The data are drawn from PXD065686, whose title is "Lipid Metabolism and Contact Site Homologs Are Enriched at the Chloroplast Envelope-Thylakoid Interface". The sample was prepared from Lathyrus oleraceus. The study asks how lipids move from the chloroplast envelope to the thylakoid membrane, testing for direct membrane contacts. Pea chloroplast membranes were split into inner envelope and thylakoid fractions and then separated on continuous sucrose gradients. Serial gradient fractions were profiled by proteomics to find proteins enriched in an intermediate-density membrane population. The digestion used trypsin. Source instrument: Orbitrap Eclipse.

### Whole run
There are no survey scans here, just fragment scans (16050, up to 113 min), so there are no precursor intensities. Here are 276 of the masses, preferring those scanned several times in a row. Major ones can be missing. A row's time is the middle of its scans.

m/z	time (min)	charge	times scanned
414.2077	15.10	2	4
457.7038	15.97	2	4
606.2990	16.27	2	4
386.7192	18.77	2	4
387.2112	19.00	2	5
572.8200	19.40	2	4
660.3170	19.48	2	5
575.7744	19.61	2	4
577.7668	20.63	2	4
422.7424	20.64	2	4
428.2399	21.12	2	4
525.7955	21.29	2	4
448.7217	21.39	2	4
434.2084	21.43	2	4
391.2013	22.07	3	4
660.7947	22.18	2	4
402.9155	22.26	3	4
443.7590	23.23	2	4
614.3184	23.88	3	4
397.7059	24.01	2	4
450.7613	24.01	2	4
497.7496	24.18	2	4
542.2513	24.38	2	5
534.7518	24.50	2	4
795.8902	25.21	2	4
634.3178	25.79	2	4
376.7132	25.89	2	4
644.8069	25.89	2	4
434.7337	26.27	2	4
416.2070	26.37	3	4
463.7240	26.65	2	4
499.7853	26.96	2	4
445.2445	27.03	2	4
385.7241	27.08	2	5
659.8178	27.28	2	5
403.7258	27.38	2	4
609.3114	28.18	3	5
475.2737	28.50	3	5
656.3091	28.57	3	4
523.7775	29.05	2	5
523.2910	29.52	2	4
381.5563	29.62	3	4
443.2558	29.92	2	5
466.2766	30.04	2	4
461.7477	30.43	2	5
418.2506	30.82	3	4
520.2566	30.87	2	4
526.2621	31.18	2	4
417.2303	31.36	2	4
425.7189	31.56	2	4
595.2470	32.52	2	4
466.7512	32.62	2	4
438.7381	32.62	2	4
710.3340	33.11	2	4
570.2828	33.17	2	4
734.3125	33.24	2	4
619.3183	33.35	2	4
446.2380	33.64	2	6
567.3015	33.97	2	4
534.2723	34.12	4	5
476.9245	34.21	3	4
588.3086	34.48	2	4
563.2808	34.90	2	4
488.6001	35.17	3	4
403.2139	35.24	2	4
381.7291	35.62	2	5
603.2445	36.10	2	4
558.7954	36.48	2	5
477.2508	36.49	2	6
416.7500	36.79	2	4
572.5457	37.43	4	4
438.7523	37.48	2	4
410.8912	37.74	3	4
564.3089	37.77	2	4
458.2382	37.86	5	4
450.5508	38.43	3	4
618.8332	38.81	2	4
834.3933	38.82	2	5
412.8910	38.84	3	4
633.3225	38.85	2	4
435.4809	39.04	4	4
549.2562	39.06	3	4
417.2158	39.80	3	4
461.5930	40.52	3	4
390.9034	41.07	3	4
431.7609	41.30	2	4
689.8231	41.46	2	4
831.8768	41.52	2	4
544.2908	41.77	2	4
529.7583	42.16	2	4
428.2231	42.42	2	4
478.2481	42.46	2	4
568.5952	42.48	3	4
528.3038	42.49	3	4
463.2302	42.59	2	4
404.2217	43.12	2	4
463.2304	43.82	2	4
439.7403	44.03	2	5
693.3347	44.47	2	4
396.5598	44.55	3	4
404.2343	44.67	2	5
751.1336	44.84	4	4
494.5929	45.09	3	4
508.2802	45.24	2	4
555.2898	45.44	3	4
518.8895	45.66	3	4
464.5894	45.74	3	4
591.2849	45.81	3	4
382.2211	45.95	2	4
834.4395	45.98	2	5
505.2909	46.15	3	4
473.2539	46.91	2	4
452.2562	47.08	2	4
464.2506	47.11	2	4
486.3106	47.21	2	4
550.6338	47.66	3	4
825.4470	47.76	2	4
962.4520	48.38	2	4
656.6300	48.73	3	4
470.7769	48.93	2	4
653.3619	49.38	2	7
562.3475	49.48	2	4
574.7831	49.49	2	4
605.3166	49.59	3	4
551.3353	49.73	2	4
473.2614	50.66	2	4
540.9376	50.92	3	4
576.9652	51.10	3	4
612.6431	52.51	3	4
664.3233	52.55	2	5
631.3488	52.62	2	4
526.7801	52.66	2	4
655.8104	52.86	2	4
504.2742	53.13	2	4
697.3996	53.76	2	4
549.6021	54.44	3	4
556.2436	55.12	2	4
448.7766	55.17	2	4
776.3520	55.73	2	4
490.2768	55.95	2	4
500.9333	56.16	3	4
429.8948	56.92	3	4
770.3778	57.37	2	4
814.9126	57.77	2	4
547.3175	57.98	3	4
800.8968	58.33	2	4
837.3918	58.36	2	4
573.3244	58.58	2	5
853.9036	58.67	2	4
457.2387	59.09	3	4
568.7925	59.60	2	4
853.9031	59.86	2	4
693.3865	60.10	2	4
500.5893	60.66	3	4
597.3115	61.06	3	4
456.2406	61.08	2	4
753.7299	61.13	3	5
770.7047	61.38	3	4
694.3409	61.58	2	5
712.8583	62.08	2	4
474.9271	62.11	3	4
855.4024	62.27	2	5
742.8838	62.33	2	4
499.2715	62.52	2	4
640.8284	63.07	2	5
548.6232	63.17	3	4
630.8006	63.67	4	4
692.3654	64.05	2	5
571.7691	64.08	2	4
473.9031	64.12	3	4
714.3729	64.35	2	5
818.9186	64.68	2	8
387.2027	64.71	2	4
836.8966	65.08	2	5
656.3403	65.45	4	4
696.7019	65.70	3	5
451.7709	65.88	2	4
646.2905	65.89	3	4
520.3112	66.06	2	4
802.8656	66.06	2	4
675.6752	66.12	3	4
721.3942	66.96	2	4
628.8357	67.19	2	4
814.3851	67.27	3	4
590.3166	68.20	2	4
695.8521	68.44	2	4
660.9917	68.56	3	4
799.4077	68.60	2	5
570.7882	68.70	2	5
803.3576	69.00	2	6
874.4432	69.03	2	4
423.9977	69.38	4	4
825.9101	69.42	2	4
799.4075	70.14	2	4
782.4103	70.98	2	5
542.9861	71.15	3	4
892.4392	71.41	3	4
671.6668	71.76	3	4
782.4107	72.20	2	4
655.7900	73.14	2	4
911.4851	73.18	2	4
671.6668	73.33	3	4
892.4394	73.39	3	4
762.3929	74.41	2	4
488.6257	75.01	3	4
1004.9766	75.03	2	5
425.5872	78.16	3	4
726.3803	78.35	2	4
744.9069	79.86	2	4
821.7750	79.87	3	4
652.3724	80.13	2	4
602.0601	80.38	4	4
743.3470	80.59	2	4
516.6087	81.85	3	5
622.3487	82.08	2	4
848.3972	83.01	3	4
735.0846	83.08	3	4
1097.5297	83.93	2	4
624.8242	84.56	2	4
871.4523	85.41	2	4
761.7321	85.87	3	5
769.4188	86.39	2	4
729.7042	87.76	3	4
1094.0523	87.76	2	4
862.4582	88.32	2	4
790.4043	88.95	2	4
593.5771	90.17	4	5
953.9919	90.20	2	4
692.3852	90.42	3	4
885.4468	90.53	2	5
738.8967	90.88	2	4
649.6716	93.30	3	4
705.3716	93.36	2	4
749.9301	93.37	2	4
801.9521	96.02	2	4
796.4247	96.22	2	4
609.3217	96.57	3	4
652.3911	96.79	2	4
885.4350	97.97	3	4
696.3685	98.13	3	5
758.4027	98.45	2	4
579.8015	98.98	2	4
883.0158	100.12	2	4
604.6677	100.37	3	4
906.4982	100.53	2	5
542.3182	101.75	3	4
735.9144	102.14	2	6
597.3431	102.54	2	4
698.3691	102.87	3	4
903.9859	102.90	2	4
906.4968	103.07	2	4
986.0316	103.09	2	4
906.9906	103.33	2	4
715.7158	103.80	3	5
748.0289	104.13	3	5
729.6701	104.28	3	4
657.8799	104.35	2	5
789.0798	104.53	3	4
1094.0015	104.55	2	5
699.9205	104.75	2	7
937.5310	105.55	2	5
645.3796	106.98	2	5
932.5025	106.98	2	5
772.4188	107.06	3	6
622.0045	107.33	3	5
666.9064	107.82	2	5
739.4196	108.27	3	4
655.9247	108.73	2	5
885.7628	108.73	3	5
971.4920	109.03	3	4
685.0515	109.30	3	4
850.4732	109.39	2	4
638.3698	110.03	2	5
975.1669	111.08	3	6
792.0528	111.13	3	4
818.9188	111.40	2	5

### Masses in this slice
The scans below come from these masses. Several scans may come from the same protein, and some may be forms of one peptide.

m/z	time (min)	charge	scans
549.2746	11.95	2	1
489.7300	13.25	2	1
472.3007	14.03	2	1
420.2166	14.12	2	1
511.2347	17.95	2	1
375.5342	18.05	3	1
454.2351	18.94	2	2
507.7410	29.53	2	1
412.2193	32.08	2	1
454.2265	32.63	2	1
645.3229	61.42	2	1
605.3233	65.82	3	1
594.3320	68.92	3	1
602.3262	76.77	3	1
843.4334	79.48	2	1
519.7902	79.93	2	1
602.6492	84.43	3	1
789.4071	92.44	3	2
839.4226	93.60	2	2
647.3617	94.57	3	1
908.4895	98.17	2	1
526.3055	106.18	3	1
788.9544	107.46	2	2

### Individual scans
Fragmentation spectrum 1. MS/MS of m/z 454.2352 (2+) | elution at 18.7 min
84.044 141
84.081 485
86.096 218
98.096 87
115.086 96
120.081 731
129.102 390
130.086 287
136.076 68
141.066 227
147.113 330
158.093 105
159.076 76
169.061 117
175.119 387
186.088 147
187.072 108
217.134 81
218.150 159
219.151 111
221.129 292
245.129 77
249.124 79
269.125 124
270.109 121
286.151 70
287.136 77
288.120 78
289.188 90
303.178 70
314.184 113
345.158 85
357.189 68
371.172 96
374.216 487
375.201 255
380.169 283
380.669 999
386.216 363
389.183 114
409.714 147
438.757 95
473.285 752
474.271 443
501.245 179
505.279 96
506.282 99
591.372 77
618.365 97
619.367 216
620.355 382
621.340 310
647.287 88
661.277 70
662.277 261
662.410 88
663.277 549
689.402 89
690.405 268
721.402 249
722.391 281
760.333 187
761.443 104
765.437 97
Possible identities: no peptide assigned

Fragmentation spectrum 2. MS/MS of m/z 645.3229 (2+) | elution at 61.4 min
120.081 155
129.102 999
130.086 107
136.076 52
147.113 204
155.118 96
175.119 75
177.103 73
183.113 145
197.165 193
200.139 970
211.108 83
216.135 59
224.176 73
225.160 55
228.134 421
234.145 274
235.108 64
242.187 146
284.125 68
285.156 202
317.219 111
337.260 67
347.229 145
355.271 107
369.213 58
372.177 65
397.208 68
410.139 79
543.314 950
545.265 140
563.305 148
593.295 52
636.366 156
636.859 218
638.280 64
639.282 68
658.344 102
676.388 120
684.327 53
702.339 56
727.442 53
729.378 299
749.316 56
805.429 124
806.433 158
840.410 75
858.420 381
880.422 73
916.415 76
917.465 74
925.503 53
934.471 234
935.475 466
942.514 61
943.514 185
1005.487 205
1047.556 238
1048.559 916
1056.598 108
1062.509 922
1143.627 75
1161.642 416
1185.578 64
Possible identities:
1. NLGFEADPEGIK - 0.99
Matched peaks:
120.081 155 immonium F
129.102 999 y1-H2O
130.086 107 y1-NH3
136.076 52 n/a
147.113 204 y1
155.118 96 n/a
175.119 75 n/a
177.103 73 n/a
183.113 145 n/a
197.165 193 n/a
200.139 970 a2
211.108 83 b2-NH3
216.135 59 n/a
224.176 73 n/a
225.160 55 n/a
228.134 421 b2
234.145 274 n/a
235.108 64 n/a
242.187 146 n/a
284.125 68 int. ADP
285.156 202 b3
317.219 111 y3
337.260 67 n/a
347.229 145 n/a
355.271 107 n/a
369.213 58 n/a
372.177 65 n/a
397.208 68 int. PEGI
410.139 79 n/a
543.314 950 y5
545.265 140 n/a
563.305 148 n/a
593.295 52 n/a
636.366 156 n/a
636.859 218 n/a
638.280 64 n/a
639.282 68 n/a
658.344 102 y6
676.388 120 n/a
684.327 53 n/a
702.339 56 n/a
727.442 53 n/a
729.378 299 y7
749.316 56 n/a
805.429 124 n/a
806.433 158 n/a
840.410 75 y8-H2O
858.420 381 y8
880.422 73 n/a
916.415 76 n/a
917.465 74 n/a
925.503 53 n/a
934.471 234 n/a
935.475 466 n/a
942.514 61 n/a
943.514 185 n/a
1005.487 205 y9
1047.556 238 n/a
1048.559 916 n/a
1056.598 108 n/a
1062.509 922 y10
1143.627 75 n/a
1161.642 416 n/a
1185.578 64 n/a
Probable co-eluting peptide: KLIEELSELSK, 2+, precursor 644.87. Ions: y2 (234.145), b2 (242.187), y3 (347.229), b3 (355.271), y5 (563.305), y6 (676.388), y7 (805.429), y8 (934.471), b8 (942.514), y9 (1047.556)

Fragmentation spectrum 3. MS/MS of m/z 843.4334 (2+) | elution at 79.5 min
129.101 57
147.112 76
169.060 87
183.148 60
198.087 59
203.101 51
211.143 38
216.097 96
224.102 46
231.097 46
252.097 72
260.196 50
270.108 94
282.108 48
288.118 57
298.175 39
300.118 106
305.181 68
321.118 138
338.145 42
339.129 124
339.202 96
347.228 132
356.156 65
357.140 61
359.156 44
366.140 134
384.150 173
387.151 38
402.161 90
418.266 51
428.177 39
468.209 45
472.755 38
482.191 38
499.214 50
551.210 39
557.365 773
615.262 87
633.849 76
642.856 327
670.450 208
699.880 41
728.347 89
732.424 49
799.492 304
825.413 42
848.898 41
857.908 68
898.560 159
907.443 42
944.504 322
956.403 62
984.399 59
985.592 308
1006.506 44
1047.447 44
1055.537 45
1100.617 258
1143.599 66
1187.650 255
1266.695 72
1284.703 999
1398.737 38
Possible identities:
1. EGTNPSDSVELPLSLK - 0.99
Matched peaks:
129.101 57 y1-H2O
147.112 76 y1
169.060 87 b2-H2O
183.148 60 int. LP-CO
198.087 59 int. TN-H2O
203.101 51 n/a
211.143 38 int. LP
216.097 96 int. TN
224.102 46 n/a
231.097 46 n/a
252.097 72 n/a
260.196 50 y2
270.108 94 b3-H2O
282.108 48 int. PSD-H2O
288.118 57 b3
298.175 39 int. PLS
300.118 106 int. PSD
305.181 68 n/a
321.118 138 n/a
338.145 42 n/a
339.129 124 n/a
339.202 96 n/a
347.228 132 y3
356.156 65 n/a
357.140 61 n/a
359.156 44 n/a
366.140 134 n/a
384.150 173 b4-H2O
387.151 38 int. PSDS
402.161 90 b4
418.266 51 n/a
428.177 39 n/a
468.209 45 n/a
472.755 38 n/a
482.191 38 b5-NH3
499.214 50 b5
551.210 39 n/a
557.365 773 y5
615.262 87 int. PSDSVE
633.849 76 y12-H2O²⁺
642.856 327 y12²⁺
670.450 208 y6
699.880 41 y13²⁺
728.347 89 n/a
732.424 49 n/a
799.492 304 y7
825.413 42 n/a
848.898 41 n/a
857.908 68 n/a
898.560 159 y8
907.443 42 n/a
944.504 322 n/a
956.403 62 n/a
984.399 59 n/a
985.592 308 y9
1006.506 44 n/a
1047.447 44 n/a
1055.537 45 n/a
1100.617 258 y10
1143.599 66 n/a
1187.650 255 y11
1266.695 72 y12-H2O
1284.703 999 y12
1398.737 38 y13

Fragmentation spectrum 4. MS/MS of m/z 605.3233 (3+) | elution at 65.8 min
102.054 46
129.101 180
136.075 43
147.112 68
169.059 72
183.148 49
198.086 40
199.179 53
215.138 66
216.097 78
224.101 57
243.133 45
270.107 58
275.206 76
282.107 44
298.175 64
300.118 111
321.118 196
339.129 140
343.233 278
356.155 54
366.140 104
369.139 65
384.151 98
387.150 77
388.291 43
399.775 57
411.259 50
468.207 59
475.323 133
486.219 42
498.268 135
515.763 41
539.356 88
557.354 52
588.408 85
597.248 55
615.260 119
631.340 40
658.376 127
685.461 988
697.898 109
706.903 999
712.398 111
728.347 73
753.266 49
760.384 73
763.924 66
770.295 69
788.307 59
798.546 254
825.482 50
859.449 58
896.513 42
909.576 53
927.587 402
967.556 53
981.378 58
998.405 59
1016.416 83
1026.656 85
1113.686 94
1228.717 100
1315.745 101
Compared with scan 3, the neutral mass is about 128.10 Da heavier. Shared peaks include scan 3's y1. Moved by the same mass: that scan's y2 to 388.291 (y3 here), y3 to 475.323 (y4 here), y5 to 685.461 (y6 here), y6 to 798.546 (y7 here), y7 to 927.587 (y8 here).
Possible identities:
1. EGTNPSDSVELPLSLKK - 0.99
Matched peaks:
102.054 46 a1
129.101 180 y1-H2O
136.075 43 n/a
147.112 68 y1
169.059 72 b2-H2O
183.148 49 n/a
198.086 40 int. TN-H2O
199.179 53 n/a
215.138 66 int. EL-CO
216.097 78 int. TN
224.101 57 n/a
243.133 45 int. EL
270.107 58 b3-H2O
275.206 76 y2
282.107 44 int. PSD-H2O
298.175 64 int. PLS
300.118 111 int. PSD
321.118 196 n/a
339.129 140 n/a
343.233 278 y6²⁺
356.155 54 n/a
366.140 104 n/a
369.139 65 n/a
384.151 98 b4-H2O
387.150 77 int. PSDS
388.291 43 y3
399.775 57 y7²⁺
411.259 50 int. LPLS
468.207 59 n/a
475.323 133 y4
486.219 42 int. PSDSV
498.268 135 n/a
515.763 41 n/a
539.356 88 int. PLSLK
557.354 52 n/a
588.408 85 y5
597.248 55 n/a
615.260 119 int. PSDSVE
631.340 40 n/a
658.376 127 y12²⁺
685.461 988 y6
697.898 109 y13-H2O²⁺
706.903 999 y13²⁺
712.398 111 n/a
728.347 73 n/a
753.266 49 n/a
760.384 73 n/a
763.924 66 y14²⁺
770.295 69 b8-H2O
788.307 59 b8
798.546 254 y7
825.482 50 n/a
859.449 58 n/a
896.513 42 n/a
909.576 53 y8-H2O
927.587 402 y8
967.556 53 n/a
981.378 58 n/a
998.405 59 b10-H2O
1016.416 83 b10
1026.656 85 y9
1113.686 94 y10
1228.717 100 y11
1315.745 101 y12

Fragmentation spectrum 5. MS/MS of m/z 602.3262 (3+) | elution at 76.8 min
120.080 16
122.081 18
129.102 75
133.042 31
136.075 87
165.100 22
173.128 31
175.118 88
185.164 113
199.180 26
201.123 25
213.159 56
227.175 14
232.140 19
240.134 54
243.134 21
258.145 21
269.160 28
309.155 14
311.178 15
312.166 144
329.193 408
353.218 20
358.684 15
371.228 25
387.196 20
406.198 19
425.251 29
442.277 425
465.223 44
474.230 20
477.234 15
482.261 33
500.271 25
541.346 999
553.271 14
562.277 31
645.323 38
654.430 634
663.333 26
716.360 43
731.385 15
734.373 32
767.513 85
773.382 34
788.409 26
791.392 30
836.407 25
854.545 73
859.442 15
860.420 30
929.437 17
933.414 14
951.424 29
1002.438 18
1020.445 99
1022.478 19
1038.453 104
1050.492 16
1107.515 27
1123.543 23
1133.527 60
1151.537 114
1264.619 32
Possible identities:
1. EKLEYAGC[+57.0215]SLIVLPGR - 0.99
Matched peaks:
120.080 16 n/a
122.081 18 n/a
129.102 75 n/a
133.042 31 immonium C(cam)
136.075 87 immonium Y
165.100 22 y3²⁺
173.128 31 int. SL-CO
175.118 88 y1
185.164 113 int. IV-CO
199.180 26 int. LI-CO
201.123 25 int. SL
213.159 56 int. IV
227.175 14 int. LI
232.140 19 y2
240.134 54 b2-H2O
243.134 21 int. LE
258.145 21 b2
269.160 28 n/a
309.155 14 n/a
311.178 15 n/a
312.166 144 y3-NH3
329.193 408 y3
353.218 20 b3-H2O
358.684 15 b6-H2O²⁺
371.228 25 b3
387.196 20 b7-H2O²⁺
406.198 19 int. LEY
425.251 29 y4-NH3
442.277 425 y4
465.223 44 n/a
474.230 20 n/a
477.234 15 int. LEYA
482.261 33 b4-H2O
500.271 25 b4
541.346 999 y5
553.271 14 n/a
562.277 31 n/a
645.323 38 b5-H2O
654.430 634 y6
663.333 26 b5
716.360 43 b6-H2O
731.385 15 n/a
734.373 32 b6
767.513 85 y7
773.382 34 b7-H2O
788.409 26 n/a
791.392 30 b7
836.407 25 n/a
854.545 73 y8
859.442 15 n/a
860.420 30 n/a
929.437 17 n/a
933.414 14 b8-H2O
951.424 29 b8
1002.438 18 n/a
1020.445 99 b9-H2O
1022.478 19 n/a
1038.453 104 b9
1050.492 16 n/a
1107.515 27 n/a
1123.543 23 a10
1133.527 60 b10-H2O
1151.537 114 b10
1264.619 32 b11

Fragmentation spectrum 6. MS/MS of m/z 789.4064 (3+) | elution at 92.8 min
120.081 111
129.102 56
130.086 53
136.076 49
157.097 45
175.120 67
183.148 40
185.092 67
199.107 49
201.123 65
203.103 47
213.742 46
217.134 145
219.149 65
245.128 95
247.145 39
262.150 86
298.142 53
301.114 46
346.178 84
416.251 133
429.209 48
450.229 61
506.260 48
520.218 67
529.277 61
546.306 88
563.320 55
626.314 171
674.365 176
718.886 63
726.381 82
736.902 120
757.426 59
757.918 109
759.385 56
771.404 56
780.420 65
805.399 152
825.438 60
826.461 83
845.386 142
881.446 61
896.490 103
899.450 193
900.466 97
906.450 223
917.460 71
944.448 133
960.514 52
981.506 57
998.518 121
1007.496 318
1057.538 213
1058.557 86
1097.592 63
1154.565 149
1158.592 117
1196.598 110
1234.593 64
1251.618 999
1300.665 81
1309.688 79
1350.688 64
Possible identities:
1. TTASGVELGTVVPFTTMQNAVSR - 0.99
Matched peaks:
120.081 111 immonium F
129.102 56 int. GV-CO
130.086 53 n/a
136.076 49 n/a
157.097 45 int. GV
175.120 67 y1
183.148 40 n/a
185.092 67 b2-H2O
199.107 49 n/a
201.123 65 int. TV
203.103 47 b2
213.742 46 n/a
217.134 145 n/a
219.149 65 n/a
245.128 95 y2-NH3
247.145 39 n/a
262.150 86 y2
298.142 53 n/a
301.114 46 n/a
346.178 84 int. PFT
416.251 133 n/a
429.209 48 n/a
450.229 61 n/a
506.260 48 n/a
520.218 67 n/a
529.277 61 y5-NH3
546.306 88 y5
563.320 55 n/a
626.314 171 y11²⁺
674.365 176 y6
718.886 63 n/a
726.381 82 n/a
736.902 120 n/a
757.426 59 n/a
757.918 109 n/a
759.385 56 b8
771.404 56 n/a
780.420 65 n/a
805.399 152 y7
825.438 60 n/a
826.461 83 n/a
845.386 142 n/a
881.446 61 n/a
896.490 103 n/a
899.450 193 b10-H2O
900.466 97 n/a
906.450 223 y8
917.460 71 b10
944.448 133 n/a
960.514 52 n/a
981.506 57 n/a
998.518 121 b11-H2O
1007.496 318 y9
1057.538 213 n/a
1058.557 86 n/a
1097.592 63 b12-H2O
1154.565 149 y10
1158.592 117 n/a
1196.598 110 n/a
1234.593 64 y11-NH3
1251.618 999 y11
1300.665 81 n/a
1309.688 79 n/a
1350.688 64 y12

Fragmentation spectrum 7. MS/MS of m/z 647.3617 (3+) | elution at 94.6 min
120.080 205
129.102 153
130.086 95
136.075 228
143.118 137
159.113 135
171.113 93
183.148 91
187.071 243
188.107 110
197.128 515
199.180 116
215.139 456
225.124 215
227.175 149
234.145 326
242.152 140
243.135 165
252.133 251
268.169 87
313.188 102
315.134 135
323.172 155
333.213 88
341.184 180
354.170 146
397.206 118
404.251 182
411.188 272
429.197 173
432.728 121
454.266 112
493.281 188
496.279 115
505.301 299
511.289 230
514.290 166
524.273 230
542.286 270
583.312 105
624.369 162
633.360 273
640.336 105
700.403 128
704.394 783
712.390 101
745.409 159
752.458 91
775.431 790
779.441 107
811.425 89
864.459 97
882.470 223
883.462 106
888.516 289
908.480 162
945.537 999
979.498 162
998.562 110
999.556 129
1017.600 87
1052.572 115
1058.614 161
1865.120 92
Possible identities:
1. EIEGLPATALGLAAQTAVSK - 0.99
Matched peaks:
120.080 205 n/a
129.102 153 y1-H2O
130.086 95 y1-NH3
136.075 228 n/a
143.118 137 int. GL-CO
159.113 135 n/a
171.113 93 int. GL
183.148 91 n/a
187.071 243 int. EG
188.107 110 n/a
197.128 515 n/a
199.180 116 n/a
215.139 456 a2
225.124 215 b2-H2O
227.175 149 n/a
234.145 326 y2
242.152 140 int. ALG
243.135 165 b2
252.133 251 n/a
268.169 87 n/a
313.188 102 int. GLAA
315.134 135 n/a
323.172 155 n/a
333.213 88 y3
341.184 180 int. PATA
354.170 146 b3-H2O
397.206 118 int. EGLP
404.251 182 y4
411.188 272 b4-H2O
429.197 173 b4
432.728 121 n/a
454.266 112 int. PATAL
493.281 188 n/a
496.279 115 n/a
505.301 299 y5
511.289 230 int. PATALG
514.290 166 a5
524.273 230 b5-H2O
542.286 270 b5
583.312 105 n/a
624.369 162 n/a
633.360 273 y6
640.336 105 n/a
700.403 128 n/a
704.394 783 y7
712.390 101 n/a
745.409 159 n/a
752.458 91 n/a
775.431 790 y8
779.441 107 n/a
811.425 89 b8
864.459 97 b9-H2O
882.470 223 b9
883.462 106 n/a
888.516 289 y9
908.480 162 n/a
945.537 999 y10
979.498 162 n/a
998.562 110 n/a
999.556 129 n/a
1017.600 87 n/a
1052.572 115 b11
1058.614 161 y11
1865.120 92 n/a

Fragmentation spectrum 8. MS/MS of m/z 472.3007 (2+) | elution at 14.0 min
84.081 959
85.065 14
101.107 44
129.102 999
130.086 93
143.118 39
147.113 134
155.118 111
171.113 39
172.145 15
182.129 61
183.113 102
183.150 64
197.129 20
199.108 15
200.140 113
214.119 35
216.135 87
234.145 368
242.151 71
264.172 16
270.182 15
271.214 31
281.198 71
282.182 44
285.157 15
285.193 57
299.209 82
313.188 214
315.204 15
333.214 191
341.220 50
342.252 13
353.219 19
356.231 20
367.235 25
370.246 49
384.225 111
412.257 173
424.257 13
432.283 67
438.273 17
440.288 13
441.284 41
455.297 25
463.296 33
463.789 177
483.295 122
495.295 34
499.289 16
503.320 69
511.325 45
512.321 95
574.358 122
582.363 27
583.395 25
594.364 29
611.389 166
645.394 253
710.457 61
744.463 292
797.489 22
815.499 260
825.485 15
Possible identities:
1. KAVAAAVVSK - 0.99
Matched peaks:
84.081 959 immonium K-NH3
85.065 14 n/a
101.107 44 a1
129.102 999 y1-H2O
130.086 93 y1-NH3
143.118 39 int. AV-CO
147.113 134 y1
155.118 111 n/a
171.113 39 int. AV
172.145 15 a2
182.129 61 b2-H2O
183.113 102 b2-NH3
183.150 64 n/a
197.129 20 n/a
199.108 15 n/a
200.140 113 b2
214.119 35 int. AAA
216.135 87 y2-H2O
234.145 368 y2
242.151 71 int. AVA
264.172 16 n/a
270.182 15 int. AVV
271.214 31 a3
281.198 71 b3-H2O
282.182 44 b3-NH3
285.157 15 n/a
285.193 57 n/a
299.209 82 b3
313.188 214 int. AVAA
315.204 15 y3-H2O
333.214 191 y3
341.220 50 int. AAVV
342.252 13 a4
353.219 19 b4-NH3
356.231 20 n/a
367.235 25 n/a
370.246 49 b4
384.225 111 n/a
412.257 173 n/a
424.257 13 b5-NH3
432.283 67 y4
438.273 17 n/a
440.288 13 n/a
441.284 41 b5
455.297 25 n/a
463.296 33 parent-H2O²⁺
463.789 177 parent-NH3²⁺
483.295 122 n/a
495.295 34 b6-NH3
499.289 16 n/a
503.320 69 y5
511.325 45 n/a
512.321 95 b6
574.358 122 y6
582.363 27 n/a
583.395 25 a7
594.364 29 b7-NH3
611.389 166 b7
645.394 253 y7
710.457 61 b8
744.463 292 y8
797.489 22 b9
815.499 260 y9
825.485 15 n/a

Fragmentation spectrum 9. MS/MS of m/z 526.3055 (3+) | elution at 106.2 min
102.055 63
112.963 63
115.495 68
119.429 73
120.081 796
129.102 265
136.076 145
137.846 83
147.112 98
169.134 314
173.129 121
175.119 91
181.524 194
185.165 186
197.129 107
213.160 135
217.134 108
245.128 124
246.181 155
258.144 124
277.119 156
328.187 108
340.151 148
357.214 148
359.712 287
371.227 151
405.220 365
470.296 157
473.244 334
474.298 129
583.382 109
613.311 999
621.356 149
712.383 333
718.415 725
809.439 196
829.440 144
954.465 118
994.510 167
Possible identities:
1. VLTGVLFEPFVEVK - 0.99
Matched peaks:
102.055 63 immonium E
112.963 63 n/a
115.495 68 n/a
119.429 73 n/a
120.081 796 immonium F
129.102 265 y1-H2O
136.076 145 n/a
137.846 83 n/a
147.112 98 y1
169.134 314 n/a
173.129 121 n/a
175.119 91 n/a
181.524 194 n/a
185.165 186 a2
197.129 107 n/a
213.160 135 b2
217.134 108 int. PF-CO
245.128 124 int. PF
246.181 155 y2
258.144 124 int. TGV
277.119 156 int. FE
328.187 108 int. VEV
340.151 148 n/a
357.214 148 y3-H2O
359.712 287 y6²⁺
371.227 151 b4
405.220 365 n/a
470.296 157 b5
473.244 334 n/a
474.298 129 y4
583.382 109 b6
613.311 999 n/a
621.356 149 y5
712.383 333 n/a
718.415 725 y6
809.439 196 n/a
829.440 144 y7-H2O
954.465 118 n/a
994.510 167 y8

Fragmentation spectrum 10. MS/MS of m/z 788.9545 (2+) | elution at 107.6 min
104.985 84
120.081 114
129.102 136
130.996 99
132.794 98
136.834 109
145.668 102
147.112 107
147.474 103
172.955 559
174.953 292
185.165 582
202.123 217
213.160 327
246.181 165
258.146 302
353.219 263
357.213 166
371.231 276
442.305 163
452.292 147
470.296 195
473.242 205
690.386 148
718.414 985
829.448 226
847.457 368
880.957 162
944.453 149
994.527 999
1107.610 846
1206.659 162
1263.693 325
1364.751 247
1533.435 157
The same neutral mass as scan 9, at another charge. Shared peaks include scan 9's b2, b4, b5, y1, y2, y6 and y8.
Possible identities:
1. VLTGVLFEPFVEVK - 0.99
Matched peaks:
104.985 84 n/a
120.081 114 immonium F
129.102 136 y1-H2O
130.996 99 n/a
132.794 98 n/a
136.834 109 n/a
145.668 102 n/a
147.112 107 y1
147.474 103 n/a
172.955 559 n/a
174.953 292 n/a
185.165 582 a2
202.123 217 n/a
213.160 327 b2
246.181 165 y2
258.146 302 int. TGV
353.219 263 b4-H2O
357.213 166 y3-H2O
371.231 276 b4
442.305 163 a5
452.292 147 b5-H2O
470.296 195 b5
473.242 205 int. EPFV
690.386 148 n/a
718.414 985 y6
829.448 226 y7-H2O
847.457 368 y7
880.957 162 n/a
944.453 149 n/a
994.527 999 y8
1107.610 846 y9
1206.659 162 y10
1263.693 325 y11
1364.751 247 y12
1533.435 157 n/a

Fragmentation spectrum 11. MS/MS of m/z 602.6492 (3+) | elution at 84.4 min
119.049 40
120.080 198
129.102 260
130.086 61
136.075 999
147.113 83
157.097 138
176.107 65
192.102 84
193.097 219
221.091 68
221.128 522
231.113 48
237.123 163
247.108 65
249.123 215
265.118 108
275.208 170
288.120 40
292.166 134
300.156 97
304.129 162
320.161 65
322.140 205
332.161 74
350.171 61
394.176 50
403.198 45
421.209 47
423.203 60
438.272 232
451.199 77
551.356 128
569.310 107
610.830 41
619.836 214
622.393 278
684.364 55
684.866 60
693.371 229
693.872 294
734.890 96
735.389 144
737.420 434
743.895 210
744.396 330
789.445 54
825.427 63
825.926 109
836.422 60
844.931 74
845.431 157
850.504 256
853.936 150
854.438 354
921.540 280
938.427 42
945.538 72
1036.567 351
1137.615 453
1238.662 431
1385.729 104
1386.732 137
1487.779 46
Possible identities:
1. VGYTFTTDALDALYKK - 0.99
Matched peaks:
119.049 40 n/a
120.080 198 immonium F
129.102 260 a2
130.086 61 y1-NH3
136.075 999 immonium Y
147.113 83 y1
157.097 138 b2
176.107 65 n/a
192.102 84 n/a
193.097 219 int. GY-CO
221.091 68 int. GY
221.128 522 int. TF-CO
231.113 48 int. TF-H2O
237.123 163 int. YT-CO
247.108 65 int. YT-H2O
249.123 215 int. TF
265.118 108 int. YT
275.208 170 y2
288.120 40 int. TDA
292.166 134 a3
300.156 97 int. DAL
304.129 162 int. GYT-H2O
320.161 65 b3
322.140 205 int. GYT
332.161 74 int. TFT-H2O
350.171 61 int. TFT
394.176 50 n/a
403.198 45 b4-H2O
421.209 47 b4
423.203 60 n/a
438.272 232 y3
451.199 77 n/a
551.356 128 y4
569.310 107 y10²⁺
610.830 41 y11-H2O²⁺
619.836 214 y11²⁺
622.393 278 y5
684.364 55 y12-H2O²⁺
684.866 60 y12-H2O²⁺ 13C
693.371 229 y12²⁺
693.872 294 y12²⁺ 13C
734.890 96 y13-H2O²⁺
735.389 144 y13-H2O²⁺ 13C
737.420 434 y6
743.895 210 y13²⁺
744.396 330 y13²⁺ 13C
789.445 54 n/a
825.427 63 y14²⁺
825.926 109 y14²⁺ 13C
836.422 60 n/a
844.931 74 y15-H2O²⁺
845.431 157 y15-NH3²⁺
850.504 256 y7
853.936 150 y15²⁺
854.438 354 n/a
921.540 280 y8
938.427 42 b9-H2O
945.538 72 n/a
1036.567 351 y9
1137.615 453 y10
1238.662 431 y11
1385.729 104 y12
1386.732 137 y12 13C
1487.779 46 n/a

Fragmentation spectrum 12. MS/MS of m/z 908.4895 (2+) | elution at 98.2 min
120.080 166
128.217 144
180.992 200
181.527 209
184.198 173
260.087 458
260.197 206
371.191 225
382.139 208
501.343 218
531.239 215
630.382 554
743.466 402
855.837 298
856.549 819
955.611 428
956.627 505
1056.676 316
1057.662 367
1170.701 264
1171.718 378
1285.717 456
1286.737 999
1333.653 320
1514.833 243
Possible identities:
1. ASSGDLDNTVLIEQILK - 0.99
Matched peaks:
120.080 166 n/a
128.217 144 n/a
180.992 200 n/a
181.527 209 n/a
184.198 173 n/a
260.087 458 int. SGD
260.197 206 y2
371.191 225 int. IEQ
382.139 208 n/a
501.343 218 y4
531.239 215 b6
630.382 554 y5
743.466 402 y6
855.837 298 n/a
856.549 819 y7
955.611 428 y8
956.627 505 n/a
1056.676 316 y9
1057.662 367 n/a
1170.701 264 y10
1171.718 378 n/a
1285.717 456 y11
1286.737 999 n/a
1333.653 320 n/a
1514.833 243 n/a

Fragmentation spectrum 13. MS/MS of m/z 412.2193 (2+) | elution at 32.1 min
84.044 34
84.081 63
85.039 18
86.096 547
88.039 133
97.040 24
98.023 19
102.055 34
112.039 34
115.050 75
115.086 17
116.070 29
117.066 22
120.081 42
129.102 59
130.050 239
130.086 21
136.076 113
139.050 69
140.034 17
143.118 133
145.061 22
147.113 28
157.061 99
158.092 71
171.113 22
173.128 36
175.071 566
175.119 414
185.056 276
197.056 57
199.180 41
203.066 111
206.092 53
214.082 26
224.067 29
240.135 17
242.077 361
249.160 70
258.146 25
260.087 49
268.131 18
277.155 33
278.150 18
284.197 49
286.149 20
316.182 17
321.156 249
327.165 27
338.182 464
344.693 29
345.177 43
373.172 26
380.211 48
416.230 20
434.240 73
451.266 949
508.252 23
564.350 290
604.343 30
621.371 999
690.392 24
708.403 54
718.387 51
Possible identities:
1. DSGLIYR - 0.99
Matched peaks:
84.044 34 n/a
84.081 63 n/a
85.039 18 n/a
86.096 547 immonium L/I
88.039 133 a1
97.040 24 n/a
98.023 19 n/a
102.055 34 n/a
112.039 34 n/a
115.050 75 n/a
115.086 17 n/a
116.070 29 n/a
117.066 22 int. SG-CO
120.081 42 n/a
129.102 59 n/a
130.050 239 n/a
130.086 21 n/a
136.076 113 immonium Y
139.050 69 n/a
140.034 17 n/a
143.118 133 int. GL-CO
145.061 22 int. SG
147.113 28 n/a
157.061 99 n/a
158.092 71 y1-NH3
171.113 22 int. GL
173.128 36 n/a
175.071 566 a2
175.119 414 y1
185.056 276 b2-H2O
197.056 57 n/a
199.180 41 n/a
203.066 111 b2
206.092 53 n/a
214.082 26 n/a
224.067 29 n/a
240.135 17 int. SGL-H2O
242.077 361 b3-H2O
249.160 70 int. IY-CO
258.146 25 int. SGL
260.087 49 b3
268.131 18 n/a
277.155 33 int. IY
278.150 18 n/a
284.197 49 int. GLI
286.149 20 n/a
316.182 17 n/a
321.156 249 y2-NH3
327.165 27 n/a
338.182 464 y2
344.693 29 n/a
345.177 43 a4
373.172 26 b4
380.211 48 n/a
416.230 20 n/a
434.240 73 y3-NH3
451.266 949 y3
508.252 23 n/a
564.350 290 y4
604.343 30 y5-NH3
621.371 999 y5
690.392 24 y6-H2O
708.403 54 y6
718.387 51 n/a

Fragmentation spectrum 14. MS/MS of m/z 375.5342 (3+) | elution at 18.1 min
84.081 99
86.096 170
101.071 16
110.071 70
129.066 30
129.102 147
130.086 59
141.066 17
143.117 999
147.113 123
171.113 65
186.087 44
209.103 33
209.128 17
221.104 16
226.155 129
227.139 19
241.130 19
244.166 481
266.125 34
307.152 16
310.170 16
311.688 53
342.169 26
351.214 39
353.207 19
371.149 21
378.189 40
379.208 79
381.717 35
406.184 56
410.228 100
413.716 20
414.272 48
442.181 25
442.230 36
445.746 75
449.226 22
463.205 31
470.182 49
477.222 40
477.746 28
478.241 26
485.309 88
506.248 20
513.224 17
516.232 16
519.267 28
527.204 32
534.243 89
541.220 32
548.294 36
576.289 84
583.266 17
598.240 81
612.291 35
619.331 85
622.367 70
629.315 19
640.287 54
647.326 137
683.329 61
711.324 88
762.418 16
Possible identities:
1. GIAGGM[+15.9949]HAGLPK - 0.99
Matched peaks:
84.081 99 immonium K-NH3
86.096 170 immonium L/I
101.071 16 int. AG-CO
110.071 70 immonium H
129.066 30 int. AG
129.102 147 y1-H2O
130.086 59 y1-NH3
141.066 17 n/a
143.117 999 a2
147.113 123 y1
171.113 65 b2
186.087 44 int. AGG
209.103 33 int. HA
209.128 17 n/a
221.104 16 n/a
226.155 129 y2-H2O
227.139 19 y2-NH3
241.130 19 n/a
244.166 481 y2
266.125 34 int. HAG
307.152 16 n/a
310.170 16 n/a
311.688 53 y6²⁺
342.169 26 n/a
351.214 39 n/a
353.207 19 n/a
371.149 21 n/a
378.189 40 n/a
379.208 79 int. HAGL
381.717 35 y8-CH4SO²⁺
406.184 56 n/a
410.228 100 y9-CH4SO²⁺
413.716 20 y8²⁺
414.272 48 y4
442.181 25 n/a
442.230 36 y9²⁺
445.746 75 y10-CH4SO²⁺
449.226 22 n/a
463.205 31 n/a
470.182 49 n/a
477.222 40 n/a
477.746 28 y10²⁺
478.241 26 n/a
485.309 88 y5
506.248 20 n/a
513.224 17 n/a
516.232 16 n/a
519.267 28 n/a
527.204 32 n/a
534.243 89 n/a
541.220 32 n/a
548.294 36 n/a
576.289 84 b7-CH4SO
583.266 17 n/a
598.240 81 n/a
612.291 35 a7
619.331 85 n/a
622.367 70 y6
629.315 19 n/a
640.287 54 b7
647.326 137 b8-CH4SO
683.329 61 a8
711.324 88 b8
762.418 16 n/a

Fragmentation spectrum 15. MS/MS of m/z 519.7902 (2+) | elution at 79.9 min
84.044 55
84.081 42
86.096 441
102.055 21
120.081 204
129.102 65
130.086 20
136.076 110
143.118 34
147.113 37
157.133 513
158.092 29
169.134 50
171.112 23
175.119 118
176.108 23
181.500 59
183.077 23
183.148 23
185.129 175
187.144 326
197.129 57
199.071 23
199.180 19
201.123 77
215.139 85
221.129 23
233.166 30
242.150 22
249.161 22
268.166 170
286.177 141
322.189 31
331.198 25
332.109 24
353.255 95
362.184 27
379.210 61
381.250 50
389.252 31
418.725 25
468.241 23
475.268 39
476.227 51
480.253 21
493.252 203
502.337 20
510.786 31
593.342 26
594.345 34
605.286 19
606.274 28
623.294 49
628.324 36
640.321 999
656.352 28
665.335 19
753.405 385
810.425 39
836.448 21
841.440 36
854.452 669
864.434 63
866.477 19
Possible identities:
1. ALTIFNGFR - 0.99
Matched peaks:
84.044 55 n/a
84.081 42 n/a
86.096 441 immonium L/I
102.055 21 n/a
120.081 204 immonium F
129.102 65 n/a
130.086 20 n/a
136.076 110 n/a
143.118 34 n/a
147.113 37 n/a
157.133 513 a2
158.092 29 y1-NH3
169.134 50 n/a
171.112 23 n/a
175.119 118 y1
176.108 23 n/a
181.500 59 n/a
183.077 23 n/a
183.148 23 n/a
185.129 175 b2
187.144 326 int. LT-CO
197.129 57 int. LT-H2O
199.071 23 n/a
199.180 19 n/a
201.123 77 n/a
215.139 85 int. LT
221.129 23 n/a
233.166 30 n/a
242.150 22 n/a
249.161 22 n/a
268.166 170 b3-H2O
286.177 141 b3
322.189 31 y2
331.198 25 n/a
332.109 24 n/a
353.255 95 n/a
362.184 27 y3-NH3
379.210 61 y3
381.250 50 b4-H2O
389.252 31 n/a
418.725 25 y7-H2O²⁺
468.241 23 n/a
475.268 39 y8-H2O²⁺
476.227 51 y4-NH3
480.253 21 n/a
493.252 203 y4
502.337 20 n/a
510.786 31 parent-H2O²⁺
593.342 26 n/a
594.345 34 n/a
605.286 19 n/a
606.274 28 n/a
623.294 49 y5-NH3
628.324 36 n/a
640.321 999 y5
656.352 28 n/a
665.335 19 n/a
753.405 385 y6
810.425 39 n/a
836.448 21 y7-H2O
841.440 36 n/a
854.452 669 y7
864.434 63 n/a
866.477 19 n/a

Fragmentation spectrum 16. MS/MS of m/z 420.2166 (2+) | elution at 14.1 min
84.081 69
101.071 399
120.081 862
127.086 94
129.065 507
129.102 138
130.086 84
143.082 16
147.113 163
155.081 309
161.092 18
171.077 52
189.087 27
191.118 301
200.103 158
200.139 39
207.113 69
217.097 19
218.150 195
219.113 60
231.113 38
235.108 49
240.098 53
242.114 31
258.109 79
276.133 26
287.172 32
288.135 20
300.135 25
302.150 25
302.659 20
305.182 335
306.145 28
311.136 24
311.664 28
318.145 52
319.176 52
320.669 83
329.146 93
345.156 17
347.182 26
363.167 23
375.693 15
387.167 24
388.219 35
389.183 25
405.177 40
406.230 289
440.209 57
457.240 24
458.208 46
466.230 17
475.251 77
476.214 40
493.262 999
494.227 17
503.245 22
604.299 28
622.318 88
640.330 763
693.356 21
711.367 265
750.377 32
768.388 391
Possible identities:
1. AGAFSTSAK - 0.99
Matched peaks:
84.081 69 immonium K-NH3
101.071 399 a2
120.081 862 immonium F
127.086 94 n/a
129.065 507 b2
129.102 138 y1-H2O
130.086 84 y1-NH3
143.082 16 n/a
147.113 163 y1
155.081 309 n/a
161.092 18 int. ST-CO
171.077 52 int. ST-H2O
189.087 27 int. ST
191.118 301 int. AF-CO
200.103 158 b3
200.139 39 y2-H2O
207.113 69 int. FS-CO
217.097 19 int. FS-H2O
218.150 195 y2
219.113 60 int. AF
231.113 38 n/a
235.108 49 int. FS
240.098 53 n/a
242.114 31 n/a
258.109 79 n/a
276.133 26 int. GAF
287.172 32 y3-H2O
288.135 20 int. AFS-H2O
300.135 25 n/a
302.150 25 n/a
302.659 20 n/a
305.182 335 y3
306.145 28 int. AFS
311.136 24 n/a
311.664 28 y6-H2O²⁺
318.145 52 n/a
319.176 52 n/a
320.669 83 y6²⁺
329.146 93 n/a
345.156 17 n/a
347.182 26 y7-H2O²⁺
363.167 23 int. GAFS
375.693 15 y8-H2O²⁺
387.167 24 n/a
388.219 35 y4-H2O
389.183 25 n/a
405.177 40 n/a
406.230 289 y4
440.209 57 n/a
457.240 24 n/a
458.208 46 n/a
466.230 17 n/a
475.251 77 y5-H2O
476.214 40 n/a
493.262 999 y5
494.227 17 n/a
503.245 22 n/a
604.299 28 n/a
622.318 88 y6-H2O
640.330 763 y6
693.356 21 y7-H2O
711.367 265 y7
750.377 32 y8-H2O
768.388 391 y8

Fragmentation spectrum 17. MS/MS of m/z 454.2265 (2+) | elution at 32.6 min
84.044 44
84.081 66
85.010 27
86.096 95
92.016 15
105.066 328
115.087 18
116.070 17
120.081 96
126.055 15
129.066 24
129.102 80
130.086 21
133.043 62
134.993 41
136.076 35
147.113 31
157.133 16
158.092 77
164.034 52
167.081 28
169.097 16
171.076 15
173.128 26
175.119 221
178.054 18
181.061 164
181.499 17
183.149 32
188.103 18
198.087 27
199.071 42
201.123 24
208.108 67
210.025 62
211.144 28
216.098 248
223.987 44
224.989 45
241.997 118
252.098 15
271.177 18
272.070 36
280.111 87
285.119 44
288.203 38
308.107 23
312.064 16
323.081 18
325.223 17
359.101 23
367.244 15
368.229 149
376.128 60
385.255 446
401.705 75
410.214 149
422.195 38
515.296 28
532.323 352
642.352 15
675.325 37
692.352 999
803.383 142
Possible identities:
1. SQC[+57.0215]FPLR - 0.99
Matched peaks:
84.044 44 immonium Q-NH3
84.081 66 n/a
85.010 27 n/a
86.096 95 immonium L/I
92.016 15 n/a
105.066 328 n/a
115.087 18 n/a
116.070 17 n/a
120.081 96 immonium F
126.055 15 n/a
129.066 24 n/a
129.102 80 n/a
130.086 21 n/a
133.043 62 immonium C(cam)
134.993 41 n/a
136.076 35 n/a
147.113 31 n/a
157.133 16 n/a
158.092 77 y1-NH3
164.034 52 n/a
167.081 28 n/a
169.097 16 n/a
171.076 15 n/a
173.128 26 n/a
175.119 221 y1
178.054 18 n/a
181.061 164 n/a
181.499 17 n/a
183.149 32 int. PL-CO
188.103 18 a2
198.087 27 b2-H2O
199.071 42 b2-NH3
201.123 24 n/a
208.108 67 n/a
210.025 62 n/a
211.144 28 int. PL
216.098 248 b2
223.987 44 n/a
224.989 45 n/a
241.997 118 n/a
252.098 15 n/a
271.177 18 y2-NH3
272.070 36 n/a
280.111 87 int. C[+57.0215]F-CO
285.119 44 n/a
288.203 38 y2
308.107 23 int. C[+57.0215]F
312.064 16 n/a
323.081 18 n/a
325.223 17 n/a
359.101 23 b3-NH3
367.244 15 y3-H2O
368.229 149 y3-NH3
376.128 60 b3
385.255 446 y3
401.705 75 n/a
410.214 149 n/a
422.195 38 n/a
515.296 28 y4-NH3
532.323 352 y4
642.352 15 n/a
675.325 37 y5-NH3
692.352 999 y5
803.383 142 y6-NH3

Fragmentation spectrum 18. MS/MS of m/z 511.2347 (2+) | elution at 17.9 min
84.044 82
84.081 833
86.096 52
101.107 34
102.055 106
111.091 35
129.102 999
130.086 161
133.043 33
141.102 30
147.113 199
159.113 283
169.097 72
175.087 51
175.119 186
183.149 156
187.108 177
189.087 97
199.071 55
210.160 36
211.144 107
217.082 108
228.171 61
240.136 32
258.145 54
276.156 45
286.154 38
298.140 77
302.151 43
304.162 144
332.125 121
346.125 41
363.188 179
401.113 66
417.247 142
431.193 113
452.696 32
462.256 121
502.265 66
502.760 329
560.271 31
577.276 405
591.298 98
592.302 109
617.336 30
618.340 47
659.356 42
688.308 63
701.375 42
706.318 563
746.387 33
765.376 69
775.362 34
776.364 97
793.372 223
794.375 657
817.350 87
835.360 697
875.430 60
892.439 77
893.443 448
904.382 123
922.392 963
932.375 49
Possible identities:
1. VSEEC[+57.0215]LER - 0.99
Matched peaks:
84.044 82 immonium E-H2O
84.081 833 n/a
86.096 52 immonium L/I
101.107 34 n/a
102.055 106 immonium E
111.091 35 n/a
129.102 999 n/a
130.086 161 n/a
133.043 33 immonium C(cam)
141.102 30 n/a
147.113 199 n/a
159.113 283 a2
169.097 72 b2-H2O
175.087 51 n/a
175.119 186 y1
183.149 156 n/a
187.108 177 b2
189.087 97 n/a
199.071 55 n/a
210.160 36 n/a
211.144 107 n/a
217.082 108 n/a
228.171 61 n/a
240.136 32 n/a
258.145 54 n/a
276.156 45 n/a
286.154 38 y2-H2O
298.140 77 b3-H2O
302.151 43 n/a
304.162 144 y2
332.125 121 n/a
346.125 41 int. SEE
363.188 179 n/a
401.113 66 n/a
417.247 142 y3
431.193 113 n/a
452.696 32 y7-H2O²⁺
462.256 121 n/a
502.265 66 n/a
502.760 329 n/a
560.271 31 n/a
577.276 405 y4
591.298 98 n/a
592.302 109 n/a
617.336 30 n/a
618.340 47 n/a
659.356 42 n/a
688.308 63 y5-H2O
701.375 42 n/a
706.318 563 y5
746.387 33 n/a
765.376 69 n/a
775.362 34 n/a
776.364 97 n/a
793.372 223 n/a
794.375 657 n/a
817.350 87 y6-H2O
835.360 697 y6
875.430 60 n/a
892.439 77 n/a
893.443 448 n/a
904.382 123 y7-H2O
922.392 963 y7
932.375 49 n/a

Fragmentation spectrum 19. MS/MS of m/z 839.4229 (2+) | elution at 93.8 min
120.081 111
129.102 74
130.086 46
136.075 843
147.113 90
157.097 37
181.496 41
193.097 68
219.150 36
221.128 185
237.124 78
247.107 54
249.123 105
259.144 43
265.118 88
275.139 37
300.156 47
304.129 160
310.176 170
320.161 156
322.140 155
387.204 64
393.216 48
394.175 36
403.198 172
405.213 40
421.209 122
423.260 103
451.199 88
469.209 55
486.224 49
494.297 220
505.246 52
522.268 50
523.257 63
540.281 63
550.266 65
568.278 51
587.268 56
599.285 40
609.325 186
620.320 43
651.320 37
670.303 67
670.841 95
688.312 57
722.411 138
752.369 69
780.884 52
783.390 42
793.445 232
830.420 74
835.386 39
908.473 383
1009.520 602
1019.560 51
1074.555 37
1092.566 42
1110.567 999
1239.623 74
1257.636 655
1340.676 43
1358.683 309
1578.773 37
Against scan 11, this peptide measures about 128.09 Da lighter. Recurring here: that scan's b2, b3, b4 and y1. Shifted by that mass: that scan's y3 to 310.176 (y2 here), y4 to 423.260 (y3 here), y5 to 494.297 (y4 here), y6 to 609.325 (y5 here), y7 to 722.411 (y6 here).
Possible identities:
1. VGYTFTTDALDALYK - 0.99
Matched peaks:
120.081 111 immonium F
129.102 74 a2
130.086 46 y1-NH3
136.075 843 immonium Y
147.113 90 y1
157.097 37 b2
181.496 41 n/a
193.097 68 n/a
219.150 36 n/a
221.128 185 int. TF-CO
237.124 78 int. YT-CO
247.107 54 int. YT-H2O
249.123 105 int. TF
259.144 43 n/a
265.118 88 int. YT
275.139 37 n/a
300.156 47 int. DAL
304.129 160 int. GYT-H2O
310.176 170 y2
320.161 156 b3
322.140 155 int. GYT
387.204 64 n/a
393.216 48 a4
394.175 36 n/a
403.198 172 b4-H2O
405.213 40 n/a
421.209 122 b4
423.260 103 y3
451.199 88 n/a
469.209 55 int. GYTF
486.224 49 n/a
494.297 220 y4
505.246 52 n/a
522.268 50 n/a
523.257 63 n/a
540.281 63 a5
550.266 65 b5-H2O
568.278 51 b5
587.268 56 n/a
599.285 40 n/a
609.325 186 y5
620.320 43 y11-H2O²⁺
651.320 37 b6-H2O
670.303 67 n/a
670.841 95 y12-H2O²⁺
688.312 57 n/a
722.411 138 y6
752.369 69 n/a
780.884 52 y14-H2O²⁺
783.390 42 n/a
793.445 232 y7
830.420 74 parent-H2O²⁺
835.386 39 n/a
908.473 383 y8
1009.520 602 y9
1019.560 51 n/a
1074.555 37 n/a
1092.566 42 y10-H2O
1110.567 999 y10
1239.623 74 y11-H2O
1257.636 655 y11
1340.676 43 y12-H2O
1358.683 309 y12
1578.773 37 y14

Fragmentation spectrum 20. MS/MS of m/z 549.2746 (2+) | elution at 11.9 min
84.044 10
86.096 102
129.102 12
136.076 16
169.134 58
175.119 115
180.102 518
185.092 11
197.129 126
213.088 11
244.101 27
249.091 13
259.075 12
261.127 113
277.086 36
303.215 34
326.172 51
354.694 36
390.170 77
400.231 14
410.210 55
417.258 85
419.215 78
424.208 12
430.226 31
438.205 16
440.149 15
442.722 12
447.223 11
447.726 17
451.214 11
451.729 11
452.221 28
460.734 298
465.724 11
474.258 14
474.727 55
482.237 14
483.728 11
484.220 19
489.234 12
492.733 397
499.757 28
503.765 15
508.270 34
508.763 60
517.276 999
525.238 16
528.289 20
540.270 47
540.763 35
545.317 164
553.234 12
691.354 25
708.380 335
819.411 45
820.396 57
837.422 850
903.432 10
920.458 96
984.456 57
Possible identities:
1. LM[+15.9949]EYQNKR - 0.99
Matched peaks:
84.044 10 immonium E-H2O
86.096 102 immonium L/I
129.102 12 n/a
136.076 16 immonium Y
169.134 58 n/a
175.119 115 y1
180.102 518 n/a
185.092 11 n/a
197.129 126 b2-CH4SO
213.088 11 n/a
244.101 27 n/a
249.091 13 int. M[+15.9949]E-CO
259.075 12 int. M[+15.9949]E-H2O
261.127 113 b2
277.086 36 int. M[+15.9949]E
303.215 34 y2
326.172 51 b3-CH4SO
354.694 36 y5²⁺
390.170 77 b3
400.231 14 y3-NH3
410.210 55 y6-H2O²⁺
417.258 85 y3
419.215 78 y6²⁺
424.208 12 n/a
430.226 31 n/a
438.205 16 n/a
440.149 15 int. M[+15.9949]EY
442.722 12 n/a
447.223 11 n/a
447.726 17 n/a
451.214 11 n/a
451.729 11 n/a
452.221 28 n/a
460.734 298 y7-CH4SO²⁺
465.724 11 n/a
474.258 14 n/a
474.727 55 n/a
482.237 14 n/a
483.728 11 y7-H2O²⁺
484.220 19 y7-NH3²⁺
489.234 12 b4-CH4SO
492.733 397 y7²⁺
499.757 28 n/a
503.765 15 n/a
508.270 34 n/a
508.763 60 n/a
517.276 999 parent-CH4SO²⁺
525.238 16 a4
528.289 20 y4-NH3
540.270 47 parent-H2O²⁺
540.763 35 parent-NH3²⁺
545.317 164 y4
553.234 12 b4
691.354 25 y5-NH3
708.380 335 y5
819.411 45 y6-H2O
820.396 57 y6-NH3
837.422 850 y6
903.432 10 n/a
920.458 96 y7-CH4SO
984.456 57 y7

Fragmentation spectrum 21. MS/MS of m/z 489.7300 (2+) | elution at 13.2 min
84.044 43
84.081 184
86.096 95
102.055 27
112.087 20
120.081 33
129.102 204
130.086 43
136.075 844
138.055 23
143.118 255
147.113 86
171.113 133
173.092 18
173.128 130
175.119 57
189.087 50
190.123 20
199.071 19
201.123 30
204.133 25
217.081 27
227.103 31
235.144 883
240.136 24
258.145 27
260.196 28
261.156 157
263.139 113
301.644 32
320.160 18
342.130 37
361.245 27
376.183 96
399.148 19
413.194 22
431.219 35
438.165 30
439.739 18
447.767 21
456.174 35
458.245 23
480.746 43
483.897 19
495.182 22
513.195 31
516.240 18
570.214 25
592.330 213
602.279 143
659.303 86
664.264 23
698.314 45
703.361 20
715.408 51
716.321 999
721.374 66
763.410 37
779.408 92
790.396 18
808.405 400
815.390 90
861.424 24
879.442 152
Possible identities:
1. YVGGPEDGGK - 0.99
Matched peaks:
84.044 43 immonium E-H2O
84.081 184 immonium K-NH3
86.096 95 n/a
102.055 27 immonium E
112.087 20 n/a
120.081 33 n/a
129.102 204 y1-H2O
130.086 43 y1-NH3
136.075 844 immonium Y
138.055 23 n/a
143.118 255 n/a
147.113 86 y1
171.113 133 n/a
173.092 18 n/a
173.128 130 n/a
175.119 57 n/a
189.087 50 n/a
190.123 20 n/a
199.071 19 n/a
201.123 30 n/a
204.133 25 y2
217.081 27 n/a
227.103 31 int. PE
235.144 883 a2
240.136 24 n/a
258.145 27 n/a
260.196 28 n/a
261.156 157 y3
263.139 113 b2
301.644 32 y6²⁺
320.160 18 b3
342.130 37 int. PED
361.245 27 n/a
376.183 96 y4
399.148 19 int. GPED
413.194 22 n/a
431.219 35 n/a
438.165 30 n/a
439.739 18 n/a
447.767 21 n/a
456.174 35 int. PEDGG
458.245 23 n/a
480.746 43 n/a
483.897 19 n/a
495.182 22 n/a
513.195 31 n/a
516.240 18 n/a
570.214 25 n/a
592.330 213 n/a
602.279 143 y6
659.303 86 y7
664.264 23 n/a
698.314 45 y8-H2O
703.361 20 n/a
715.408 51 n/a
716.321 999 y8
721.374 66 n/a
763.410 37 n/a
779.408 92 n/a
790.396 18 n/a
808.405 400 n/a
815.390 90 y9
861.424 24 n/a
879.442 152 n/a

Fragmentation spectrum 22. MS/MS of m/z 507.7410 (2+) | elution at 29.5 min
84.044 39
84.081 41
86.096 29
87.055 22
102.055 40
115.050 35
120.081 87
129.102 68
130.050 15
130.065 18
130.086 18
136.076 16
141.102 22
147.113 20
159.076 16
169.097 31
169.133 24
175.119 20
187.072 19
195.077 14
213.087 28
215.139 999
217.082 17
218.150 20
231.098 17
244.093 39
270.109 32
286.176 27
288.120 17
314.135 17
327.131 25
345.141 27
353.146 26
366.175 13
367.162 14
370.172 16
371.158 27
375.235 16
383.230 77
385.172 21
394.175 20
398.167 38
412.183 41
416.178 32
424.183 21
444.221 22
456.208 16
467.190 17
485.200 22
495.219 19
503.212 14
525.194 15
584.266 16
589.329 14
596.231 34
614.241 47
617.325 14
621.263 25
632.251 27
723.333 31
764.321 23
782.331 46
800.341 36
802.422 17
Possible identities:
1. GGETASEPAPV - 0.99
Matched peaks:
84.044 39 immonium E-H2O
84.081 41 n/a
86.096 29 n/a
87.055 22 a2
102.055 40 immonium E
115.050 35 b2
120.081 87 n/a
129.102 68 n/a
130.050 15 n/a
130.065 18 n/a
130.086 18 n/a
136.076 16 n/a
141.102 22 int. PA-CO
147.113 20 n/a
159.076 16 int. AS
169.097 31 int. PA
169.133 24 n/a
175.119 20 n/a
187.072 19 int. GE
195.077 14 n/a
213.087 28 int. ET-H2O
215.139 999 y2
217.082 17 int. SE
218.150 20 n/a
231.098 17 int. ET
244.093 39 b3
270.109 32 int. GET-H2O
286.176 27 y3
288.120 17 int. GET
314.135 17 int. SEP
327.131 25 b4-H2O
345.141 27 b4
353.146 26 n/a
366.175 13 n/a
367.162 14 n/a
370.172 16 n/a
371.158 27 n/a
375.235 16 n/a
383.230 77 y4
385.172 21 int. ASEP
394.175 20 n/a
398.167 38 b5-H2O
412.183 41 n/a
416.178 32 b5
424.183 21 n/a
444.221 22 n/a
456.208 16 n/a
467.190 17 n/a
485.200 22 b6-H2O
495.219 19 n/a
503.212 14 b6
525.194 15 n/a
584.266 16 n/a
589.329 14 n/a
596.231 34 n/a
614.241 47 b7-H2O
617.325 14 n/a
621.263 25 n/a
632.251 27 b7
723.333 31 n/a
764.321 23 n/a
782.331 46 b9-H2O
800.341 36 b9
802.422 17 n/a

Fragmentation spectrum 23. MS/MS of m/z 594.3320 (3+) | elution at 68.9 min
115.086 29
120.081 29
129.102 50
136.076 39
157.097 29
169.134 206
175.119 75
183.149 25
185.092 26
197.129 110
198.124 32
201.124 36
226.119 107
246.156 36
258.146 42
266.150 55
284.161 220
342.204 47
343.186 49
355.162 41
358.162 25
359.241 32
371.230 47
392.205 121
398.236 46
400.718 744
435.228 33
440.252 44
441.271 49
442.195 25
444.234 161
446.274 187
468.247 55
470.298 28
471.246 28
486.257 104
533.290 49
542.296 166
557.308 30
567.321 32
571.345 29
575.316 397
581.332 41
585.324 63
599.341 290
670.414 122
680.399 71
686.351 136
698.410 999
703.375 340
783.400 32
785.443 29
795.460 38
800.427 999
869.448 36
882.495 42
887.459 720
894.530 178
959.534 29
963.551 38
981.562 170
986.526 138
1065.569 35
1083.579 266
Possible identities:
1. KELDLVPVSPQESLAR - 0.99
Matched peaks:
115.086 29 n/a
120.081 29 n/a
129.102 50 n/a
136.076 39 n/a
157.097 29 int. SP-CO
169.134 206 int. VP-CO
175.119 75 y1
183.149 25 n/a
185.092 26 int. SP
197.129 110 int. VP
198.124 32 int. PQ-CO
201.124 36 int. SL
226.119 107 int. PQ
246.156 36 y2
258.146 42 b2
266.150 55 int. PVS-H2O
284.161 220 int. PVS
342.204 47 int. LDL
343.186 49 y6-H2O²⁺
355.162 41 int. PQE
358.162 25 int. ELD
359.241 32 y3
371.230 47 b3
392.205 121 y7-NH3²⁺
398.236 46 b7²⁺
400.718 744 y7²⁺
435.228 33 y8-H2O²⁺
440.252 44 n/a
441.271 49 int. LDLV
442.195 25 int. SPQE
444.234 161 y8²⁺
446.274 187 y4
468.247 55 b4-H2O
470.298 28 n/a
471.246 28 int. ELDL
486.257 104 b4
533.290 49 y10-H2O²⁺
542.296 166 y10²⁺
557.308 30 y5-H2O
567.321 32 n/a
571.345 29 a5
575.316 397 y5
581.332 41 b5-H2O
585.324 63 n/a
599.341 290 b5
670.414 122 a6
680.399 71 b6-H2O
686.351 136 y6-NH3
698.410 999 b6
703.375 340 y6
783.400 32 y7-NH3
785.443 29 n/a
795.460 38 b7
800.427 999 y7
869.448 36 y8-H2O
882.495 42 n/a
887.459 720 y8
894.530 178 b8
959.534 29 n/a
963.551 38 b9-H2O
981.562 170 b9
986.526 138 y9
1065.569 35 y10-H2O
1083.579 266 y10

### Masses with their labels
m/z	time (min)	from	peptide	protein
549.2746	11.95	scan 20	LM[+15.9949]EYQNKR	Ferritin (A0A9D4Y7B2)
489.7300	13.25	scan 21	YVGGPEDGGK	phosphoglycolate phosphatase (A0A9D5B3P2)
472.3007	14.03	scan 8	KAVAAAVVSK	Dihydrolipoamide acetyltransferase component of pyruvate dehydrogenase complex (A0A9D5A927)
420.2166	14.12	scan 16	AGAFSTSAK	RPL15
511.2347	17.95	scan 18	VSEEC[+57.0215]LER	Methionine aminopeptidase (A0A9D5B5R8)
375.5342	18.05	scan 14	GIAGGM[+15.9949]HAGLPK	RPL15
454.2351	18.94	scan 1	not assigned	-
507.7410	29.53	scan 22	GGETASEPAPV	RPL15
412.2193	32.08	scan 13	DSGLIYR	peptidylprolyl isomerase (A0A9D4XLM0)
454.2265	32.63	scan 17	SQC[+57.0215]FPLR	SET domain-containing protein (A0A9D4WTY8)
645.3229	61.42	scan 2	NLGFEADPEGIK	Acetyltransferase tap2 (A0A9D5AYK9)
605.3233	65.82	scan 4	EGTNPSDSVELPLSLKK	SET domain-containing protein (A0A9D4WTY8)
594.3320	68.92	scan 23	KELDLVPVSPQESLAR	Ferritin (A0A9D4Y7B2)
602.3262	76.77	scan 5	EKLEYAGC[+57.0215]SLIVLPGR	RPL15
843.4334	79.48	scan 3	EGTNPSDSVELPLSLK	SET domain-containing protein (A0A9D4WTY8)
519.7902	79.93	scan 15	ALTIFNGFR	SET domain-containing protein (A0A9D4WTY8)
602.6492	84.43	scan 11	VGYTFTTDALDALYKK	Dihydrolipoamide acetyltransferase component of pyruvate dehydrogenase complex (A0A9D5A927)
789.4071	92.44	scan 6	TTASGVELGTVVPFTTMQNAVSR	Dihydrolipoamide acetyltransferase component of pyruvate dehydrogenase complex (A0A9D5A927)
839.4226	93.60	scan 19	VGYTFTTDALDALYK	Dihydrolipoamide acetyltransferase component of pyruvate dehydrogenase complex (A0A9D5A927)
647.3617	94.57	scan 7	EIEGLPATALGLAAQTAVSK	oligopeptidase A (A0A9D5BCB2)
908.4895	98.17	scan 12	ASSGDLDNTVLIEQILK	oligopeptidase A (A0A9D5BCB2)
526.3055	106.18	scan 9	VLTGVLFEPFVEVK	Ferritin (A0A9D4Y7B2)
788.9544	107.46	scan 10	VLTGVLFEPFVEVK	Ferritin (A0A9D4Y7B2)

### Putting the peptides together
- Scans 3, 4, 15 and 17: 4 peptides of SET domain-containing protein (KIW84_053072, A0A9D4WTY8). These scans cover residues 320-336, 356-362 and 490-498 of its 502 residues.
- Scans 5, 14, 16 and 22: 4 peptides of Large ribosomal subunit protein uL15c (RPL15, P31165). These scans cover residues 131-142, 200-224 and 248-258 of its 258 residues.
- Scans 6, 8, 11 and 19: 4 peptides of Dihydrolipoamide acetyltransferase component of pyruvate dehydrogenase complex (KIW84_065047, A0A9D5A927). These scans cover residues 161-170, 237-259 and 272-287 of its 466 residues.
- Scans 7 and 12: 2 peptides of oligopeptidase A (KIW84_023900, A0A9D5BCB2). These scans cover residues 279-298 and 343-359 of its 787 residues.
- Scans 9, 10, 20 and 23: 3 peptides of Ferritin (KIW84_021039, A0A9D4Y7B2). These scans cover residues 88-117 and 177-184 of its 284 residues.